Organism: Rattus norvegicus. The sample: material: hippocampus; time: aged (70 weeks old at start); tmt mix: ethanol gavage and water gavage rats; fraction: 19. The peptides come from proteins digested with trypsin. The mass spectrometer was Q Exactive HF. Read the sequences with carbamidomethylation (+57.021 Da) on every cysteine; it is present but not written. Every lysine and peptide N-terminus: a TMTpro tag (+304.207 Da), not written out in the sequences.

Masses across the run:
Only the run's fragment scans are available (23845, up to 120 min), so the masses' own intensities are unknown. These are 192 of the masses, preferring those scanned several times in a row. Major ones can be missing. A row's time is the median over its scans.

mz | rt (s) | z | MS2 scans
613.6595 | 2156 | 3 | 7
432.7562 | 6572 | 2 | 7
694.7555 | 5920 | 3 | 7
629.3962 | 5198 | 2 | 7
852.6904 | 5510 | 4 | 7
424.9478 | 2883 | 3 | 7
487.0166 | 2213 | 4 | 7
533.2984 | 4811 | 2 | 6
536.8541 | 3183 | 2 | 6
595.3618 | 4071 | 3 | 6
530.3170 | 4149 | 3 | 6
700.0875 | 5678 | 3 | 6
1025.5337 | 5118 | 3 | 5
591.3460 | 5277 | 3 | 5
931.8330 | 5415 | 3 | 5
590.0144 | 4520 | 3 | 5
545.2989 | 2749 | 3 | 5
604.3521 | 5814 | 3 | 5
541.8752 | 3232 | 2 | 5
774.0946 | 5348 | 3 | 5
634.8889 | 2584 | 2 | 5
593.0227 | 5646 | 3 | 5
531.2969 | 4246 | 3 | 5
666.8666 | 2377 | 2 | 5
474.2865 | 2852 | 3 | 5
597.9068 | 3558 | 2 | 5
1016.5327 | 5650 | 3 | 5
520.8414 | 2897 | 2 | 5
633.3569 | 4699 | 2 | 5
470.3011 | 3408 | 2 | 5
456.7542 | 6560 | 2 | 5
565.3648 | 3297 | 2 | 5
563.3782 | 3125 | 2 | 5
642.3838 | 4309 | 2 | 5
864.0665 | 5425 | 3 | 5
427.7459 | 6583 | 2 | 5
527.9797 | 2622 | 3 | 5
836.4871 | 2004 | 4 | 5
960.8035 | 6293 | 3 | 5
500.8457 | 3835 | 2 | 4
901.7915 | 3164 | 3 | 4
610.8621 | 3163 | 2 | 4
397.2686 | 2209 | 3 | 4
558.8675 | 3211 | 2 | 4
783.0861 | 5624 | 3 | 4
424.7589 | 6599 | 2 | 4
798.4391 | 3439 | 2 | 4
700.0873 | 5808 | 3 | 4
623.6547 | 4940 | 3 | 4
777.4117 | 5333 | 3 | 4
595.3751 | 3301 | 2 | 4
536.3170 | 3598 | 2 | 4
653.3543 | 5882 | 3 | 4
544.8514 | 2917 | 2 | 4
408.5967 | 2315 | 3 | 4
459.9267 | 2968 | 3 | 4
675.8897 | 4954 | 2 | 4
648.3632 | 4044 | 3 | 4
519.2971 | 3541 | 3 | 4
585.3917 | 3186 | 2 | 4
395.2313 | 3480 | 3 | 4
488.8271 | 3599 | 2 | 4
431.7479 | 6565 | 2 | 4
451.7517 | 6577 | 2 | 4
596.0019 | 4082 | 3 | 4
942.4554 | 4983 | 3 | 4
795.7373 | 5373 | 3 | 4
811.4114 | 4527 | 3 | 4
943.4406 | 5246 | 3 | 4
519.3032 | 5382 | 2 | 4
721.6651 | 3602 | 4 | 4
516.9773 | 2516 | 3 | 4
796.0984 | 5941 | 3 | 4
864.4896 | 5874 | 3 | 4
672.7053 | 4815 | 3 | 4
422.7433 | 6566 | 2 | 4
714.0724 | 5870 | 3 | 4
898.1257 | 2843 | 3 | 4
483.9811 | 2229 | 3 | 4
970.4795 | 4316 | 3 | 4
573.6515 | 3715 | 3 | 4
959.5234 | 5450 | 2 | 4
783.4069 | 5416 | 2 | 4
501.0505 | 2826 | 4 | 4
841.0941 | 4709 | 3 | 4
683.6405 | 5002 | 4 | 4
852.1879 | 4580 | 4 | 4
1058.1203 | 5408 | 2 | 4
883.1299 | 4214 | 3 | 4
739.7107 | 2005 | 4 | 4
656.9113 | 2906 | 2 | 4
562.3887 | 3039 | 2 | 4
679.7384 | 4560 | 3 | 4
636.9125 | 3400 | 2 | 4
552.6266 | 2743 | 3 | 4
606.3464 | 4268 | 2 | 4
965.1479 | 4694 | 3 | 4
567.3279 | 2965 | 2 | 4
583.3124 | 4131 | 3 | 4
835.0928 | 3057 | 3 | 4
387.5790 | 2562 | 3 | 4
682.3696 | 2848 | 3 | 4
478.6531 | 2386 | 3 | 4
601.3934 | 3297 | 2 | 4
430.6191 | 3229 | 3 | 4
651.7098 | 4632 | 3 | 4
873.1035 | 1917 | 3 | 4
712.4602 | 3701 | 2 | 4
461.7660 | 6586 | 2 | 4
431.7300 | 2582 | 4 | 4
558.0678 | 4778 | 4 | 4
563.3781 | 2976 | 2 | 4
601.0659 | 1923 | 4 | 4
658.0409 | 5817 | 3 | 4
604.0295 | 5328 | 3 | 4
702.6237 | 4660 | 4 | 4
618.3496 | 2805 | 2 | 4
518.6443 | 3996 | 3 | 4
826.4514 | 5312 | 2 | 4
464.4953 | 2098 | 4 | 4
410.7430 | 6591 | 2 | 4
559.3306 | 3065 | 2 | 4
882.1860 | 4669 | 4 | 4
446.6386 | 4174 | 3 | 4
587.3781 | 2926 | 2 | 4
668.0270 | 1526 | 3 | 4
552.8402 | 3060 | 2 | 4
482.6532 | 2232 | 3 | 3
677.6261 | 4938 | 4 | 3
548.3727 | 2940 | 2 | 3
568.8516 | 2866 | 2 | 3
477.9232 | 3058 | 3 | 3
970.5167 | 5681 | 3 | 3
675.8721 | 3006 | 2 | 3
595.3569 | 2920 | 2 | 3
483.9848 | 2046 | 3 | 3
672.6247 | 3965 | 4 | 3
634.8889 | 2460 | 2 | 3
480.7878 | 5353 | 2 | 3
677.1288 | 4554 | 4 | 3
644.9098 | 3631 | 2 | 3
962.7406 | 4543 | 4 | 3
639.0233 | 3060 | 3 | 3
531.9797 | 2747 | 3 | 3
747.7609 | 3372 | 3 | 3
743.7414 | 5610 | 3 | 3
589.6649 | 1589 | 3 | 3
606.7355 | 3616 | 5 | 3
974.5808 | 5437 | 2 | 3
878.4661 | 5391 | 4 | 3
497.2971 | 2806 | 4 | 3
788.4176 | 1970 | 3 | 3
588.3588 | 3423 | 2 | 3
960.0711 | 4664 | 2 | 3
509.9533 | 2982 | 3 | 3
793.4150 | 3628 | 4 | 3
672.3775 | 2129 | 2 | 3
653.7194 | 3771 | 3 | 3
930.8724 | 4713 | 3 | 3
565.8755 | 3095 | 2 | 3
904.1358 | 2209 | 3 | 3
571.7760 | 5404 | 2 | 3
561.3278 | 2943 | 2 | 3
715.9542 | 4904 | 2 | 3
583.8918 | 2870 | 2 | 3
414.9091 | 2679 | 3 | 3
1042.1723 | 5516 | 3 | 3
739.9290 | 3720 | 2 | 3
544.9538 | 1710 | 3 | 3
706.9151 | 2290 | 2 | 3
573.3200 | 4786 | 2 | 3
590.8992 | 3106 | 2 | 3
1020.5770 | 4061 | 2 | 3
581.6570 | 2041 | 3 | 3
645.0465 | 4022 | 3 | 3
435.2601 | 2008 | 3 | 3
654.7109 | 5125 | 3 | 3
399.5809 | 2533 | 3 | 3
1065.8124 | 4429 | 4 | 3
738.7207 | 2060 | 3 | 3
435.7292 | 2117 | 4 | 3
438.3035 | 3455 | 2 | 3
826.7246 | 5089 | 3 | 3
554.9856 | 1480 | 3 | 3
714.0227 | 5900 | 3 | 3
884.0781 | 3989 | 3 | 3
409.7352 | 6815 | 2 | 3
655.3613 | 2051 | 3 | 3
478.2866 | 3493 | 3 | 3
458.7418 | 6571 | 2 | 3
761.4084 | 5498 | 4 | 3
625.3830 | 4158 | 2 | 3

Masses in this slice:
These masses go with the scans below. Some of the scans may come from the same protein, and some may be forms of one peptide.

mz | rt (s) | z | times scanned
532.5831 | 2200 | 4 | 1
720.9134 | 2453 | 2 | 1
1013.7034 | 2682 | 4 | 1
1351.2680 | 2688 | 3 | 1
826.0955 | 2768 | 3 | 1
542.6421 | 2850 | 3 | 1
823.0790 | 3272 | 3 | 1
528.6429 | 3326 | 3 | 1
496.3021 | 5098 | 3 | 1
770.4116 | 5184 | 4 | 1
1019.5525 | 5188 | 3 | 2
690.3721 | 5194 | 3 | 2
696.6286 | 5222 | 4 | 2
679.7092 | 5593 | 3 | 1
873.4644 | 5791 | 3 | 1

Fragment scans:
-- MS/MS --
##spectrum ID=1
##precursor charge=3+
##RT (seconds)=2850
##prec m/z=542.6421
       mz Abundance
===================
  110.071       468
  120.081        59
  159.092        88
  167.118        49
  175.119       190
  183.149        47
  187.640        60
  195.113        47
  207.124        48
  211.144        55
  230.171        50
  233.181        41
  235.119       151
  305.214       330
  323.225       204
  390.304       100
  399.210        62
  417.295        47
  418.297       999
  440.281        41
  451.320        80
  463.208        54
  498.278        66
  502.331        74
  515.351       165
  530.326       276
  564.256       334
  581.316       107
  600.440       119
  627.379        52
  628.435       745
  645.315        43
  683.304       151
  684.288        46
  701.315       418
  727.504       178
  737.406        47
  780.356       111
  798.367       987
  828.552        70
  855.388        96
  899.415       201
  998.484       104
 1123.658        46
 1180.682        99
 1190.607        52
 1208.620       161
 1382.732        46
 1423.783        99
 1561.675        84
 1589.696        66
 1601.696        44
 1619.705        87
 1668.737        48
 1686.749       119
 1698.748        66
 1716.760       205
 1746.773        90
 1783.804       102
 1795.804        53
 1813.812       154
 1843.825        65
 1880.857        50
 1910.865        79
Proposed peptide: LPLVTPHTQCR [0.99]
From: 26S proteasome regulatory subunit 4 (Psmc1, P62193)
Peak assignments: 110.071 is H immonium, 175.119 is y1+, 183.149 is PL-CO internal, 207.124 is PH-CO internal, 211.144 is PL internal, 235.119 is PH internal, 305.214 is tag ion, 390.304 is a1+, 418.297 is b1+, 463.208 is y3+, 515.351 is b2+, 564.256 is y4+, 600.440 is a3+, 628.435 is b3+, 683.304 is y5-H2O+, 684.288 is y5-NH3+, 701.315 is y5+, 727.504 is b4+, 780.356 is y6-H2O+, 798.367 is y6+, 828.552 is b5+, 899.415 is y7+, 998.484 is y8+, 1190.607 is y10-H2O+, 1208.620 is y10+

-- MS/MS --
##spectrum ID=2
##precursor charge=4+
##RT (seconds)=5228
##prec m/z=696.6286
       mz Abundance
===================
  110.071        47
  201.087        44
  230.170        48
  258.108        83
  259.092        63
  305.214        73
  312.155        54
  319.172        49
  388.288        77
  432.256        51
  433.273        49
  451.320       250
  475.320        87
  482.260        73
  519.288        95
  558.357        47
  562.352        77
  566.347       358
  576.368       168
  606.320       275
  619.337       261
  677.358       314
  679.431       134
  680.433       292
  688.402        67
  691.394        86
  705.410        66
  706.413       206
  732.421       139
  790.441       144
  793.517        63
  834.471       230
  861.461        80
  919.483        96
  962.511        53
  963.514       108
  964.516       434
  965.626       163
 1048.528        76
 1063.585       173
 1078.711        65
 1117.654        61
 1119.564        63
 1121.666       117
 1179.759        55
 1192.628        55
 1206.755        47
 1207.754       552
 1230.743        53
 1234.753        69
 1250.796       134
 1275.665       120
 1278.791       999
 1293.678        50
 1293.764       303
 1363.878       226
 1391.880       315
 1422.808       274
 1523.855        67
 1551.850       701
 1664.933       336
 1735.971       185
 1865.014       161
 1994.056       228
Proposed peptide: QADLEKEELAEELASSLSGR [0.99]
From: Myosin-11 (Fragments) (Myh11, Q63862)
Peak assignments: 305.214 is tag ion, 319.172 is y3+, 432.256 is y4+, 433.273 is b1+, 519.288 is y5+, 606.320 is y6+, 619.337 is b3+, 677.358 is y7+, 691.394 is EKE internal, 732.421 is b4+, 790.441 is y8+, 861.461 is b5+, 919.483 is y9+, 1048.528 is y10+, 1119.564 is y11+, 1293.764 is b6+, 1422.808 is b7+, 1523.855 is a8+, 1551.850 is b8+, 1664.933 is b9+, 1735.971 is b10+, 1865.014 is b11+, 1994.056 is b12+

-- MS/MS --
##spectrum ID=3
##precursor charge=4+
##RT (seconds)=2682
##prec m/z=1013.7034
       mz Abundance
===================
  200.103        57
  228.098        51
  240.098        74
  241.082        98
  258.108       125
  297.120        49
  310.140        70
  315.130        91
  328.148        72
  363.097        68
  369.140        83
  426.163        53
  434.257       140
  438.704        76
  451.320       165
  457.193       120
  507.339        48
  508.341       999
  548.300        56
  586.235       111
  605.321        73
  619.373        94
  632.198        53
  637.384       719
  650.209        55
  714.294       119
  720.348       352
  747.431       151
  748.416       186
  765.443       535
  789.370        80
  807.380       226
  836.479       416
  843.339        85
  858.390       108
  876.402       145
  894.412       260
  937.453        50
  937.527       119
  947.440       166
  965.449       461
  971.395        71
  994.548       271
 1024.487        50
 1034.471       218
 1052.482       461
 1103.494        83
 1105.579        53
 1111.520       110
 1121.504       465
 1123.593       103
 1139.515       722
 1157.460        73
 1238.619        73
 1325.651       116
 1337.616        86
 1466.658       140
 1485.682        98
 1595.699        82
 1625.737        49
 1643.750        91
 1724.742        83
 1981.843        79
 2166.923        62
Proposed peptide: EGGGDSSASSPTEEEQEQGEISACSDEGTAQEGK [0.99]
From: MARCKS-related protein (Marcksl1, Q9EPH2)
Peak assignments: 200.103 is AQ internal, 240.098 is EQ-H2O internal, 258.108 is EQ internal, 297.120 is EQG-H2O internal, 310.140 is PTE-H2O internal, 315.130 is EQG internal, 328.148 is PTE internal, 363.097 is CSD internal, 434.257 is b1+, 451.320 is y1+, 457.193 is PTEE internal, 508.341 is y2+, 548.300 is b3+, 586.235 is PTEEE internal, 605.321 is b4+, 619.373 is y3-H2O+, 637.384 is y3+, 714.294 is PTEEEQ internal, 720.348 is b5+, 747.431 is y4-H2O+, 748.416 is y4-NH3+, 765.443 is y4+, 789.370 is b6-H2O+, 807.380 is b6+, 836.479 is y5+, 876.402 is b7-H2O+, 894.412 is b7+, 937.453 is a8+, 937.527 is y6+, 947.440 is b8-H2O+, 965.449 is b8+, 994.548 is y7+, 1024.487 is a9+, 1034.471 is b9-H2O+, 1052.482 is b9+, 1105.579 is y8-H2O+, 1111.520 is a10+, 1121.504 is b10-H2O+, 1123.593 is y8+, 1139.515 is b10+, 1238.619 is y9+, 1325.651 is y10+, 1337.616 is b12+, 1466.658 is b13+, 1485.682 is y11+, 1595.699 is b14+, 1625.737 is y13-H2O+, 1643.750 is y13+, 1724.742 is b15+, 1981.843 is b17+, 2166.923 is b19+

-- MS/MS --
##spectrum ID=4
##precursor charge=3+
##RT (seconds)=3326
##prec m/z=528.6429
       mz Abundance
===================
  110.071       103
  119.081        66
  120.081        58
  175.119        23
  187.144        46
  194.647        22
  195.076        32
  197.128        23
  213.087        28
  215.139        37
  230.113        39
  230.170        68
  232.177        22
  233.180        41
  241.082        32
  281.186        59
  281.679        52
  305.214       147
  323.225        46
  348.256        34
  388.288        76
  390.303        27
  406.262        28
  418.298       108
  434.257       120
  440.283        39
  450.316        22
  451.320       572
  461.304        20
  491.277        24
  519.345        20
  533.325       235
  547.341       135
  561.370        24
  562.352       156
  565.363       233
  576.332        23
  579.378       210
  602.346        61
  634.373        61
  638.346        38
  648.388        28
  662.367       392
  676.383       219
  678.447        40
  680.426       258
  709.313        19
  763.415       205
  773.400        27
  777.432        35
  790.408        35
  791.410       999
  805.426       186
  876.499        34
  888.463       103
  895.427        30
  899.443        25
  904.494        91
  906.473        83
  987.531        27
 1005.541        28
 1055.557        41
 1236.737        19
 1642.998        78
Proposed peptide: LDEEITQK [0.99]
From: a variant or close relative of Myosin-11 (Fragments) (Myh11, Q63862)
Peak assignments: 187.144 is IT-CO internal, 197.128 is IT-H2O internal, 215.139 is IT internal, 230.113 is TQ internal, 281.679 is y2-NH3++, 305.214 is tag ion, 390.303 is a1+, 418.298 is b1+, 451.320 is y1+, 533.325 is b2+, 561.370 is y2-H2O+, 562.352 is y2-NH3+, 579.378 is y2+, 634.373 is a3+, 662.367 is b3+, 680.426 is y3+, 763.415 is a4+, 773.400 is b4-H2O+, 791.410 is b4+, 876.499 is a5+, 904.494 is b5+, 987.531 is b6-H2O+, 1005.541 is b6+

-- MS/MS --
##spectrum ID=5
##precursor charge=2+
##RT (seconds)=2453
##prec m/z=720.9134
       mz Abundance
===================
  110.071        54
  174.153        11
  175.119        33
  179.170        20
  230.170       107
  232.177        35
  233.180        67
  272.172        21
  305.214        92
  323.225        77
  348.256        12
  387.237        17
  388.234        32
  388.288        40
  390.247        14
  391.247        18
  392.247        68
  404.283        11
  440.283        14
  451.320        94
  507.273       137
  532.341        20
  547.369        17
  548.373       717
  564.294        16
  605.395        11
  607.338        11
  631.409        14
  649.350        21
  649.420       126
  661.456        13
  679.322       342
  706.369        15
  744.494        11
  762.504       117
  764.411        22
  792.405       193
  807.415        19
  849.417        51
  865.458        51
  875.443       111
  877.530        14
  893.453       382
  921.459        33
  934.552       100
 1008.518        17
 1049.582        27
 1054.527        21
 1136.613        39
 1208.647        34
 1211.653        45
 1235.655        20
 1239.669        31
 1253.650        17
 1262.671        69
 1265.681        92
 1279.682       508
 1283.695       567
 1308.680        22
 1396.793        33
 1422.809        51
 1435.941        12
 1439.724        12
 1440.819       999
Proposed peptide: SN(+0.98)GDLTPK [0.99]
From: MARCKS-related protein (Marcksl1, Q9EPH2)
Peak assignments: 305.214 is tag ion, 392.247 is b1+, 451.320 is y1+, 507.273 is b2+, 548.373 is y2+, 564.294 is b3+, 631.409 is y3-H2O+, 649.420 is y3+, 679.322 is b4+, 744.494 is y4-H2O+, 762.504 is y4+, 764.411 is a5+, 792.405 is b5+, 865.458 is a6+, 875.443 is b6-H2O+, 877.530 is y5+, 893.453 is b6+, 934.552 is y6+, 1049.582 is y7+, 1440.819 is precursor+

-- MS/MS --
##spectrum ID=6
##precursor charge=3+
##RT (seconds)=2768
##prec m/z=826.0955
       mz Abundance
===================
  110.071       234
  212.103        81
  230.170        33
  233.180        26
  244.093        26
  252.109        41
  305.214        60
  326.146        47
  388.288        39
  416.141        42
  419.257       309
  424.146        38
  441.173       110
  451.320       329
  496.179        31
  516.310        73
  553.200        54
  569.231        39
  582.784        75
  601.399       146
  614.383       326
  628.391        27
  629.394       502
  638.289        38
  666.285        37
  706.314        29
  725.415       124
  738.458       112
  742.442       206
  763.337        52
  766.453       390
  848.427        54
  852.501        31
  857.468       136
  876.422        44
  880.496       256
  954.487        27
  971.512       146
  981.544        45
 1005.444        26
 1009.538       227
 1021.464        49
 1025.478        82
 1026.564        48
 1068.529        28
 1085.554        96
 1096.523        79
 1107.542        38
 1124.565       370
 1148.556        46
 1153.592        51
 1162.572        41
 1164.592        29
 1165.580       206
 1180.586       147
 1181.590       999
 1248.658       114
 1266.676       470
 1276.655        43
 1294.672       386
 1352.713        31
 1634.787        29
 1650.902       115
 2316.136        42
Proposed peptide: NPLHNEDGLPNNDQYK [0.99]
From: Glutamate receptor ionotropic, NMDA 2A (Grin2a, Q00959)
Peak assignments: 110.071 is H immonium, 212.103 is PN internal, 244.093 is NE internal, 252.109 is HN internal, 305.214 is tag ion, 326.146 is PNN internal, 416.141 is NEDG internal, 419.257 is b1+, 441.173 is PNND internal, 451.320 is y1+, 496.179 is HNED internal, 516.310 is b2+, 569.231 is PNNDQ internal, 582.784 is b8-NH3++, 601.399 is a3+, 614.383 is y2+, 629.394 is b3+, 706.314 is PLHNED internal, 725.415 is y3-NH3+, 738.458 is a4+, 742.442 is y3+, 766.453 is b4+, 852.501 is a5+, 857.468 is y4+, 880.496 is b5+, 954.487 is y5-NH3+, 971.512 is y5+, 981.544 is a6+, 1009.538 is b6+, 1068.529 is y6-NH3+, 1085.554 is y6+, 1107.542 is b7-NH3+, 1124.565 is b7+, 1153.592 is a8+, 1164.592 is y7-H2O+, 1165.580 is y7-NH3+, 1181.590 is b8+, 1266.676 is a9+, 1276.655 is b9-H2O+, 1294.672 is b9+, 1352.713 is y9+

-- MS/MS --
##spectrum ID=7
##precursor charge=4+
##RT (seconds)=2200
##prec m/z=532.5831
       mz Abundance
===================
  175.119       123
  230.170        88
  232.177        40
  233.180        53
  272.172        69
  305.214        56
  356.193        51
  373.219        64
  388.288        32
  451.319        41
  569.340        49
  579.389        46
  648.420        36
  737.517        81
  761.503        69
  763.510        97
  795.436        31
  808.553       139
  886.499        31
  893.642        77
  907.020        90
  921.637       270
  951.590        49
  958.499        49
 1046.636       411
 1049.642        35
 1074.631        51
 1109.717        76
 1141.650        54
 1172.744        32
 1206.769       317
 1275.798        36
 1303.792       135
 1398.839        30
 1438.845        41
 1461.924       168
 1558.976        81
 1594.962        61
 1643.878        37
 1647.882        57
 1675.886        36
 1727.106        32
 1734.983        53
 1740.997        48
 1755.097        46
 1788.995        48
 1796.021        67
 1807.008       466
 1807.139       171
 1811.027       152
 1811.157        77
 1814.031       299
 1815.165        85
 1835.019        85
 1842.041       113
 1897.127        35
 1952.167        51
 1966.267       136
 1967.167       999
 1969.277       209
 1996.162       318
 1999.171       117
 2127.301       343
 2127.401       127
Proposed peptide: KKYEPPVPTR [0.90]
From: 26S proteasome regulatory subunit 4 (Psmc1, P62193)
Peak assignments: 175.119 is y1+, 305.214 is tag ion, 356.193 is y3-NH3+, 373.219 is y3+, 569.340 is y5+, 737.517 is b1+, 795.436 is y7+, 958.499 is y8+, 1461.924 is b4+, 1558.976 is b5+, 1727.106 is a7+, 1755.097 is b7+, 2127.301 is precursor+

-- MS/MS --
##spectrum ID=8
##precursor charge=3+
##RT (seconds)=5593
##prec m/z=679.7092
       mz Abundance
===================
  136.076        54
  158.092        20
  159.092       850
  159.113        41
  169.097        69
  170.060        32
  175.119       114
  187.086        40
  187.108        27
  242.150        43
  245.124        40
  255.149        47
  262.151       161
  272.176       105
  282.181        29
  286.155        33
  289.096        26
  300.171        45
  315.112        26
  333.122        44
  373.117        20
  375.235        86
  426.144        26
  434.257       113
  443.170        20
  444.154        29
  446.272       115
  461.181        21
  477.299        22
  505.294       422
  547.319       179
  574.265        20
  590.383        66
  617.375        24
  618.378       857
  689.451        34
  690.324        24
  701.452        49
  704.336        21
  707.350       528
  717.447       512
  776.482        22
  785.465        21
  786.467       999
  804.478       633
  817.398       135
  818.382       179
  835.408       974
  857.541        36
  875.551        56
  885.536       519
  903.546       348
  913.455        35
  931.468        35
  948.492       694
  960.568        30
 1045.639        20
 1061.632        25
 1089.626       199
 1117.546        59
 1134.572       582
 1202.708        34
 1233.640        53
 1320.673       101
Proposed peptide: EALVSVWLQCTAISR [0.99]
From: Carboxypeptidase E (Cpe, P15087)
Peak assignments: 158.092 is y1-NH3+, 159.092 is W immonium, 159.113 is VS-CO internal, 169.097 is VS-H2O internal, 175.119 is y1+, 187.108 is VS internal, 242.150 is LQ internal, 245.124 is y2-NH3+, 262.151 is y2+, 272.176 is WL-CO internal, 286.155 is VW internal, 289.096 is QC internal, 300.171 is WL internal, 315.112 is CTA-H2O internal, 333.122 is CTA internal, 375.235 is y3+, 434.257 is b1+, 446.272 is y4+, 461.181 is QCTA internal, 477.299 is a2+, 505.294 is b2+, 547.319 is y5+, 590.383 is a3+, 618.378 is b3+, 689.451 is a4+, 690.324 is y6-NH3+, 707.350 is y6+, 717.447 is b4+, 776.482 is a5+, 786.467 is b5-H2O+, 804.478 is b5+, 817.398 is y7-H2O+, 818.382 is y7-NH3+, 835.408 is y7+, 875.551 is a6+, 885.536 is b6-H2O+, 903.546 is b6+, 931.468 is y8-NH3+, 948.492 is y8+, 1061.632 is a7+, 1089.626 is b7+, 1117.546 is y9-NH3+, 1134.572 is y9+, 1202.708 is b8+, 1233.640 is y10+, 1320.673 is y11+

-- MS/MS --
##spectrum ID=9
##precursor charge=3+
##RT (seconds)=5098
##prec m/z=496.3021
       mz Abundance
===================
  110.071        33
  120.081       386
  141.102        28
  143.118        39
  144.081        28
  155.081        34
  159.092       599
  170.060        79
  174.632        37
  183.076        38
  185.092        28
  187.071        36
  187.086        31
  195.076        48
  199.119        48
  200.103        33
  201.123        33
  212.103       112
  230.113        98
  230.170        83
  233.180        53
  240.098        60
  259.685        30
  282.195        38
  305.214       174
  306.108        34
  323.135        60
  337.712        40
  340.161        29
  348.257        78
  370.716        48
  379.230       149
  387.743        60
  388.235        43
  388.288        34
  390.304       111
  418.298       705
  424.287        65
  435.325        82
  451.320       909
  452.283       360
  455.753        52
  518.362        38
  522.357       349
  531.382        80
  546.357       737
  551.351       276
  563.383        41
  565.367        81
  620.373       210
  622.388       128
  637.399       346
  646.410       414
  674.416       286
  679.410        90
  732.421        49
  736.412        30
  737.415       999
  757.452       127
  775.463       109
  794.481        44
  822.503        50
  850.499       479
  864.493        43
Proposed peptide: FVADLWK [0.99]
From: Myosin-11 (Fragments) (Myh11, Q63862)
Peak assignments: 120.081 is F immonium, 159.092 is W immonium, 187.071 is AD internal, 305.214 is tag ion, 424.287 is a1+, 451.320 is y1+, 452.283 is b1+, 551.351 is b2+, 620.373 is y2-NH3+, 622.388 is b3+, 637.399 is y2+, 737.415 is b4+, 822.503 is a5+, 850.499 is b5+

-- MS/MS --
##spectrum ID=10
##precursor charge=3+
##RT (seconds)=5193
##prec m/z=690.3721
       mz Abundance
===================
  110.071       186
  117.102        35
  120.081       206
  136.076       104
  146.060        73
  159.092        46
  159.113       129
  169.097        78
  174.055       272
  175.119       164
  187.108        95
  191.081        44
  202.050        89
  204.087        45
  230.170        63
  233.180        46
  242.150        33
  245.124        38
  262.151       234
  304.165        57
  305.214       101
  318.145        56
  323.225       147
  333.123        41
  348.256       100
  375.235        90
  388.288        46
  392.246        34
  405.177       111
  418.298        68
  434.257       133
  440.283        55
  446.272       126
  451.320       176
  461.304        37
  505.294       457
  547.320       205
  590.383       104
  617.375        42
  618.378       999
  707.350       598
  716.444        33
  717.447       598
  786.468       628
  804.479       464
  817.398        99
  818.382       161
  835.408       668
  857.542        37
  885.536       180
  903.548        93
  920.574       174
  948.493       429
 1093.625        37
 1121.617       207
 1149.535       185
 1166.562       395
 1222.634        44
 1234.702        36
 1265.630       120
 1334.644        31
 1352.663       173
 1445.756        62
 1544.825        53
Relative to scan 8, the neutral mass is about 31.99 Da heavier. Recurring here: scan 8's y1+, y2+, y3+, y4+, y5+, y6+, y7+ and y8+. Moved by the same mass: scan 8's b7+ to 1121.617, b8+ to 1234.702, y9+ to 1166.562, y10+ to 1265.630, y11+ to 1352.663.
Proposed peptide: EALVSVW(+31.99)LQCTAISR [0.90]
From: Carboxypeptidase E (Cpe, P15087)
Peak assignments: 159.092 is W immonium, 159.113 is VS-CO internal, 169.097 is VS-H2O internal, 175.119 is y1+, 187.108 is VS internal, 242.150 is LQ internal, 245.124 is y2-NH3+, 262.151 is y2+, 305.214 is tag ion, 318.145 is VW(+31.99) internal, 333.123 is CTA internal, 375.235 is y3+, 405.177 is SVW(+31.99) internal, 434.257 is b1+, 446.272 is y4+, 505.294 is b2+, 547.320 is y5+, 590.383 is a3+, 618.378 is b3+, 707.350 is y6+, 717.447 is b4+, 786.468 is b5-H2O+, 804.479 is b5+, 817.398 is y7-H2O+, 818.382 is y7-NH3+, 835.408 is y7+, 885.536 is b6-H2O+, 903.548 is b6+, 948.493 is y8+, 1093.625 is a7+, 1121.617 is b7+, 1149.535 is y9-NH3+, 1166.562 is y9+, 1234.702 is b8+, 1265.630 is y10+, 1334.644 is y11-H2O+, 1352.663 is y11+

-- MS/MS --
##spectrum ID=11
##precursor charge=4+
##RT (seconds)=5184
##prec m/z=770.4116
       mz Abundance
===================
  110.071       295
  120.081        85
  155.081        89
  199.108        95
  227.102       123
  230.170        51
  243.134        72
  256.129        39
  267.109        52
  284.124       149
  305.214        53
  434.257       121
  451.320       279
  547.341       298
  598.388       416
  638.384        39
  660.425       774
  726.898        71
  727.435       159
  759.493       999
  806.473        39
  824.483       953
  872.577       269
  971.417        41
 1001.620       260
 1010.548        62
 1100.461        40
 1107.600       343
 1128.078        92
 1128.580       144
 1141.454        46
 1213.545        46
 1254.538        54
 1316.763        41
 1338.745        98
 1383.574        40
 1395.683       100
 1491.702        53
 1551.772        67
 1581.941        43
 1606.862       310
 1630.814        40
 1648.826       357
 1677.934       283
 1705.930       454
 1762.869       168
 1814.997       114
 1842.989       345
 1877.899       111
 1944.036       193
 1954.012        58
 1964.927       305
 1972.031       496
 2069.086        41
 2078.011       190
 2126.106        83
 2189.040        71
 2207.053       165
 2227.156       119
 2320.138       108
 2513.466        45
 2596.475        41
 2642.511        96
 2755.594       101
Proposed peptide: no peptide assigned

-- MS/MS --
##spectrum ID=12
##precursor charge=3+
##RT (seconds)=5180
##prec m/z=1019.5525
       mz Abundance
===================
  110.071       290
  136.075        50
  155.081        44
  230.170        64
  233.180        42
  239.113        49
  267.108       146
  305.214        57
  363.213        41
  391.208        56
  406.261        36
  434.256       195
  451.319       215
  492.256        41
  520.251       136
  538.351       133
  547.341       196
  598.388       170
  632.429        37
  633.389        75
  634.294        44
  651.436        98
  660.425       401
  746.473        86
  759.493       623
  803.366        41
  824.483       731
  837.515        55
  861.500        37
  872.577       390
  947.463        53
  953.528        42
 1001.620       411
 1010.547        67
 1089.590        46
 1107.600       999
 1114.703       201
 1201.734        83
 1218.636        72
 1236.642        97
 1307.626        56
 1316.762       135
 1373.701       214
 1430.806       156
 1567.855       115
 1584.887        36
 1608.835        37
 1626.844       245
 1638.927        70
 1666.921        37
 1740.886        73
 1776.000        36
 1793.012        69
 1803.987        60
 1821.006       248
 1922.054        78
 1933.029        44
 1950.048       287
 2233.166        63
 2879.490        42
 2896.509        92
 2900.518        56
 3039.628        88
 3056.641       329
Proposed peptide: ELLVIELSDNPGVHEPGEPEFK [0.99]
From: Carboxypeptidase E (Cpe, P15087)
Peak assignments: 110.071 is H immonium, 155.081 is PG internal, 239.113 is HE-CO internal, 267.108 is HE internal, 305.214 is tag ion, 391.208 is PGVH internal, 406.261 is a1+, 434.256 is b1+, 451.319 is y1+, 520.251 is PGVHE internal, 547.341 is b2+, 598.388 is y2+, 632.429 is a3+, 660.425 is b3+, 759.493 is b4+, 824.483 is y4+, 872.577 is b5+, 953.528 is y5+, 1001.620 is b6+, 1010.547 is y6+, 1089.590 is y7-H2O+, 1107.600 is y7+, 1114.703 is b7+, 1201.734 is b8+, 1218.636 is y8-H2O+, 1236.642 is y8+, 1316.762 is b9+, 1373.701 is y9+, 1430.806 is b10+, 1567.855 is b12-NH3+, 1584.887 is b12+, 1608.835 is y12-H2O+, 1626.844 is y12+, 1666.921 is b13-NH3+, 1740.886 is y13+, 1793.012 is a14+, 1803.987 is b14-NH3+, 1821.006 is b14+, 1922.054 is a15+, 1933.029 is b15-NH3+, 1950.048 is b15+, 2233.166 is b18+, 3056.641 is precursor+
Further peaks fit a co-eluting peptide: TQVIDDESDYFASDSNQWLSK [z=3] - 538.351 is y2+, 633.389 is b3+, 651.436 is y3+, 746.473 is b4+, 837.515 is y4+, 861.500 is b5+, 1307.626 is b9+

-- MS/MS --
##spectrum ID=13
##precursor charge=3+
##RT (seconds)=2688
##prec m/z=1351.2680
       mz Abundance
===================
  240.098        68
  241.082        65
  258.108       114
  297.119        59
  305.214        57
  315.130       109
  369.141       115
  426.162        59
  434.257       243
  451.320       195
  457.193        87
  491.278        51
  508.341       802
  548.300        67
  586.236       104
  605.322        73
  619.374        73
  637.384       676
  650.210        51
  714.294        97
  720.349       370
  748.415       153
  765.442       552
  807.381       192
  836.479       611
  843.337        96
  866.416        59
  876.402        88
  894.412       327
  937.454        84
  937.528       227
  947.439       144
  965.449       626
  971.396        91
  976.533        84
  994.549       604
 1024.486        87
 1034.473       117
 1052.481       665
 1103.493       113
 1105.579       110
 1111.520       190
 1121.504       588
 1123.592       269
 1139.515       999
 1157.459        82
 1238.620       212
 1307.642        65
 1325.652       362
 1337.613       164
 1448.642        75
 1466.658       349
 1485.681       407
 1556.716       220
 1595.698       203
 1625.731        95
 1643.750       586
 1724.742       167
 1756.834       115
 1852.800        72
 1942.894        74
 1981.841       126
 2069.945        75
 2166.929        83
The same neutral mass as scan 3, in a different charge state and at about the same time. The peaks in common include that scan's y5+, y6+, y7+, y8+, y9+, y10+, y11+ and y13+.
Proposed peptide: EGGGDSSASSPTEEEQEQGEISACSDEGTAQEGK [0.99]
From: MARCKS-related protein (Marcksl1, Q9EPH2)
Peak assignments: 240.098 is EQ-H2O internal, 258.108 is EQ internal, 297.119 is EQG-H2O internal, 305.214 is tag ion, 315.130 is EQG internal, 434.257 is b1+, 451.320 is y1+, 457.193 is PTEE internal, 491.278 is b2+, 508.341 is y2+, 548.300 is b3+, 586.236 is PTEEE internal, 605.322 is b4+, 619.374 is y3-H2O+, 637.384 is y3+, 714.294 is PTEEEQ internal, 720.349 is b5+, 748.415 is y4-NH3+, 765.442 is y4+, 807.381 is b6+, 836.479 is y5+, 866.416 is a7+, 876.402 is b7-H2O+, 894.412 is b7+, 937.454 is a8+, 937.528 is y6+, 947.439 is b8-H2O+, 965.449 is b8+, 976.533 is y7-H2O+, 994.549 is y7+, 1024.486 is a9+, 1034.473 is b9-H2O+, 1052.481 is b9+, 1105.579 is y8-H2O+, 1111.520 is a10+, 1121.504 is b10-H2O+, 1123.592 is y8+, 1139.515 is b10+, 1238.620 is y9+, 1307.642 is y10-H2O+, 1325.652 is y10+, 1337.613 is b12+, 1448.642 is b13-H2O+, 1466.658 is b13+, 1485.681 is y11+, 1556.716 is y12+, 1595.698 is b14+, 1625.731 is y13-H2O+, 1643.750 is y13+, 1724.742 is b15+, 1756.834 is y14+, 1852.800 is b16+, 1942.894 is y16+, 1981.841 is b17+, 2166.929 is b19+

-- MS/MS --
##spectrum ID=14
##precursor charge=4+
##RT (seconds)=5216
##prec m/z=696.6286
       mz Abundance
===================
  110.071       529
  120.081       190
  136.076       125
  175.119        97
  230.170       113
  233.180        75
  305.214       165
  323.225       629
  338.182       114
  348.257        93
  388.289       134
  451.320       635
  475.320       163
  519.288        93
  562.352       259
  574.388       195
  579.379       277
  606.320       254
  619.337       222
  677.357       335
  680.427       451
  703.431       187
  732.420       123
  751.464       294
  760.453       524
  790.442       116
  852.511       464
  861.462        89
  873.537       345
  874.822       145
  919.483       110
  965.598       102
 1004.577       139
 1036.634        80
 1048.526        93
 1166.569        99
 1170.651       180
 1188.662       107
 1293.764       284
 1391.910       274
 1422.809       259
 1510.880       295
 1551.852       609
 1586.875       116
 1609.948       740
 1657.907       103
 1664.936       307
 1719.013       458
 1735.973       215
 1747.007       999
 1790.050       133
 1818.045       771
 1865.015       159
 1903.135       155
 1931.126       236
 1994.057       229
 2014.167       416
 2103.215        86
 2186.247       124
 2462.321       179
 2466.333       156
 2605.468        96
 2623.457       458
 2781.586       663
The same precursor as scan 2 and at about the same time. Recurring here: that scan's b11+, b12+, y5+, y6+, y7+, y8+, y9+ and y10+.
Proposed peptide: QADLEKEELAEELASSLSGR [0.99]
From: Myosin-11 (Fragments) (Myh11, Q63862)
Peak assignments: 175.119 is y1+, 305.214 is tag ion, 519.288 is y5+, 606.320 is y6+, 619.337 is b3+, 677.357 is y7+, 732.420 is b4+, 790.442 is y8+, 861.462 is b5+, 919.483 is y9+, 1048.526 is y10+, 1293.764 is b6+, 1422.809 is b7+, 1551.852 is b8+, 1664.936 is b9+, 1735.973 is b10+, 1865.015 is b11+, 1994.057 is b12+

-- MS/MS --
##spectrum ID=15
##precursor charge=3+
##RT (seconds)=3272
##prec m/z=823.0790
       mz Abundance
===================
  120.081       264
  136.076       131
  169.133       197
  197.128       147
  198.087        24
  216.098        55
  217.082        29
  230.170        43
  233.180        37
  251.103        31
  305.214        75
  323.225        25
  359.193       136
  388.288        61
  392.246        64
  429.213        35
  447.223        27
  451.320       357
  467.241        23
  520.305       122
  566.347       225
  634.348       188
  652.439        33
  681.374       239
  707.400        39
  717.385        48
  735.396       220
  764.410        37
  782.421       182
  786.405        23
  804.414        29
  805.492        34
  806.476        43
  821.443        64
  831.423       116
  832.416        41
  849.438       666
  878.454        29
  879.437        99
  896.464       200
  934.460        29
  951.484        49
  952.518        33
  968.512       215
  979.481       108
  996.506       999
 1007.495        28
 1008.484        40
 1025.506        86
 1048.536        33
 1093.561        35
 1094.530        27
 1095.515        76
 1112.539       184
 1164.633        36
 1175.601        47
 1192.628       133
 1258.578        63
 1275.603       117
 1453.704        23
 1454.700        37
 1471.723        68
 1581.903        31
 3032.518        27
Proposed peptide: SQNTNFPVYSENTDDK [0.99]
From: Adenomatous polyposis coli protein (Apc, P70478)
Peak assignments: 120.081 is F immonium, 136.076 is Y immonium, 169.133 is PV-CO internal, 197.128 is PV internal, 198.087 is NT-H2O internal, 216.098 is NT internal, 217.082 is SE internal, 251.103 is YS internal, 305.214 is tag ion, 392.246 is b1+, 447.223 is PVYS internal, 451.320 is y1+, 520.305 is b2+, 566.347 is y2+, 634.348 is b3+, 681.374 is y3+, 707.400 is a4+, 717.385 is b4-H2O+, 735.396 is b4+, 764.410 is y4-H2O+, 782.421 is y4+, 821.443 is a5+, 831.423 is b5-H2O+, 832.416 is b5-NH3+, 849.438 is b5+, 878.454 is y5-H2O+, 879.437 is y5-NH3+, 896.464 is y5+, 968.512 is a6+, 979.481 is b6-NH3+, 996.506 is b6+, 1007.495 is y6-H2O+, 1008.484 is y6-NH3+, 1025.506 is y6+, 1093.561 is b7+, 1094.530 is y7-H2O+, 1095.515 is y7-NH3+, 1112.539 is y7+, 1164.633 is a8+, 1175.601 is b8-NH3+, 1192.628 is b8+, 1258.578 is y8-NH3+, 1275.603 is y8+, 1453.704 is y10-H2O+, 1454.700 is y10-NH3+, 1471.723 is y10+

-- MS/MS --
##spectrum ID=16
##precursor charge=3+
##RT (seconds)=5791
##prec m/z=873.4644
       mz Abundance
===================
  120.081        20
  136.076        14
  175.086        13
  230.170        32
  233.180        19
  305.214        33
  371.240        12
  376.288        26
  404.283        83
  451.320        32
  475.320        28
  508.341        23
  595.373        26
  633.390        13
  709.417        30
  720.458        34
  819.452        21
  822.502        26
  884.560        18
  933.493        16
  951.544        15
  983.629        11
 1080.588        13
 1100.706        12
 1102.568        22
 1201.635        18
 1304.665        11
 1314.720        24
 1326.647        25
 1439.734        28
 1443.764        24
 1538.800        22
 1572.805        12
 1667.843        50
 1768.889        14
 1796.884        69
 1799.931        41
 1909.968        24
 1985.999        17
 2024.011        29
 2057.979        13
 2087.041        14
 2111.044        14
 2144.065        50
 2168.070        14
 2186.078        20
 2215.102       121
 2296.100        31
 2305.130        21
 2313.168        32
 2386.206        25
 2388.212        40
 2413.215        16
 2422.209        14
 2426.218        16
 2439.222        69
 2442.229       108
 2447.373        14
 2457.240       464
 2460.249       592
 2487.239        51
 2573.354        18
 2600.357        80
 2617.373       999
Proposed peptide: VAGTGEGGLEELVEELNSGK plus a sodium ion in place of a proton (+21.982 Da), site not determined [0.90]
From: Drebrin-like protein (Dbnl, Q9JHL4)
Peak assignments: 305.214 is tag ion, 376.288 is a1+, 404.283 is b1+, 451.320 is y1+, 475.320 is b2+, 508.341 is y2+, 595.373 is y3+, 633.390 is b4+, 709.417 is y4+, 819.452 is b6+, 822.502 is y5+, 933.493 is b8+, 951.544 is y6+, 1080.588 is y7+, 1326.647 is b11+, 1439.734 is b12+, 1443.764 is y10+, 1538.800 is b13+, 1572.805 is y11+, 1667.843 is b14+, 1768.889 is a15+, 1796.884 is b15+, 1799.931 is y14+, 1909.968 is b16+, 1985.999 is y16+, 2024.011 is b17+, 2087.041 is y17+, 2111.044 is b18+, 2144.065 is y18+, 2168.070 is b19+, 2215.102 is y19+

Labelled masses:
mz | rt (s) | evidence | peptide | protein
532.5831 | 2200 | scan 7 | KKYEPPVPTR | Psmc1
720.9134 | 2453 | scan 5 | SN(+0.98)GDLTPK | Marcksl1
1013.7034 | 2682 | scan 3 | EGGGDSSASSPTEEEQEQGEISACSDEGTAQEGK | Marcksl1
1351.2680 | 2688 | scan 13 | EGGGDSSASSPTEEEQEQGEISACSDEGTAQEGK | Marcksl1
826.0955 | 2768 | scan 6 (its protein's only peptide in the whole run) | NPLHNEDGLPNNDQYK | Grin2a (rests on one peptide)
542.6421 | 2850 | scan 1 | LPLVTPHTQCR | Psmc1
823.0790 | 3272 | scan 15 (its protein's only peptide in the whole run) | SQNTNFPVYSENTDDK | Apc (rests on one peptide)
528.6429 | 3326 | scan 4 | LDEEITQK | a variant or close relative of Myh11
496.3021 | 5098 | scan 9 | FVADLWK | Myh11
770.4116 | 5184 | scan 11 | unknown | -
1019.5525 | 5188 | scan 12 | ELLVIELSDNPGVHEPGEPEFK | Cpe
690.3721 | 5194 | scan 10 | EALVSVW(+31.99)LQCTAISR | Cpe
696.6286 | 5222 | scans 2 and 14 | QADLEKEELAEELASSLSGR | Myh11
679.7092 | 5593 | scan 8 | EALVSVWLQCTAISR | Cpe
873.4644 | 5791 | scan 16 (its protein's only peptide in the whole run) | VAGTGEGGLEELVEELNSGK plus a sodium ion in place of a proton (+21.982 Da), site not determined | Dbnl (rests on one peptide)

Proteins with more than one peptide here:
- Scans 1 and 7: 2 peptides of 26S proteasome regulatory subunit 4 (Psmc1, P62193). These scans cover residues 23-32 and 49-59 of its 440 residues.
- Scans 2, 4, 9 and 14: 3 peptides of Myosin-11 (Fragments) (Myh11, Q63862) or of its close relatives.
- Scans 3, 5 and 13: 2 peptides of MARCKS-related protein (Marcksl1, Q9EPH2). These scans cover residues 36-43 and 111-144 of its 199 residues.
- Scans 8, 10 and 12: 2 peptides of Carboxypeptidase E (Cpe, P15087). These scans cover residues 61-75 and 87-108 of its 476 residues.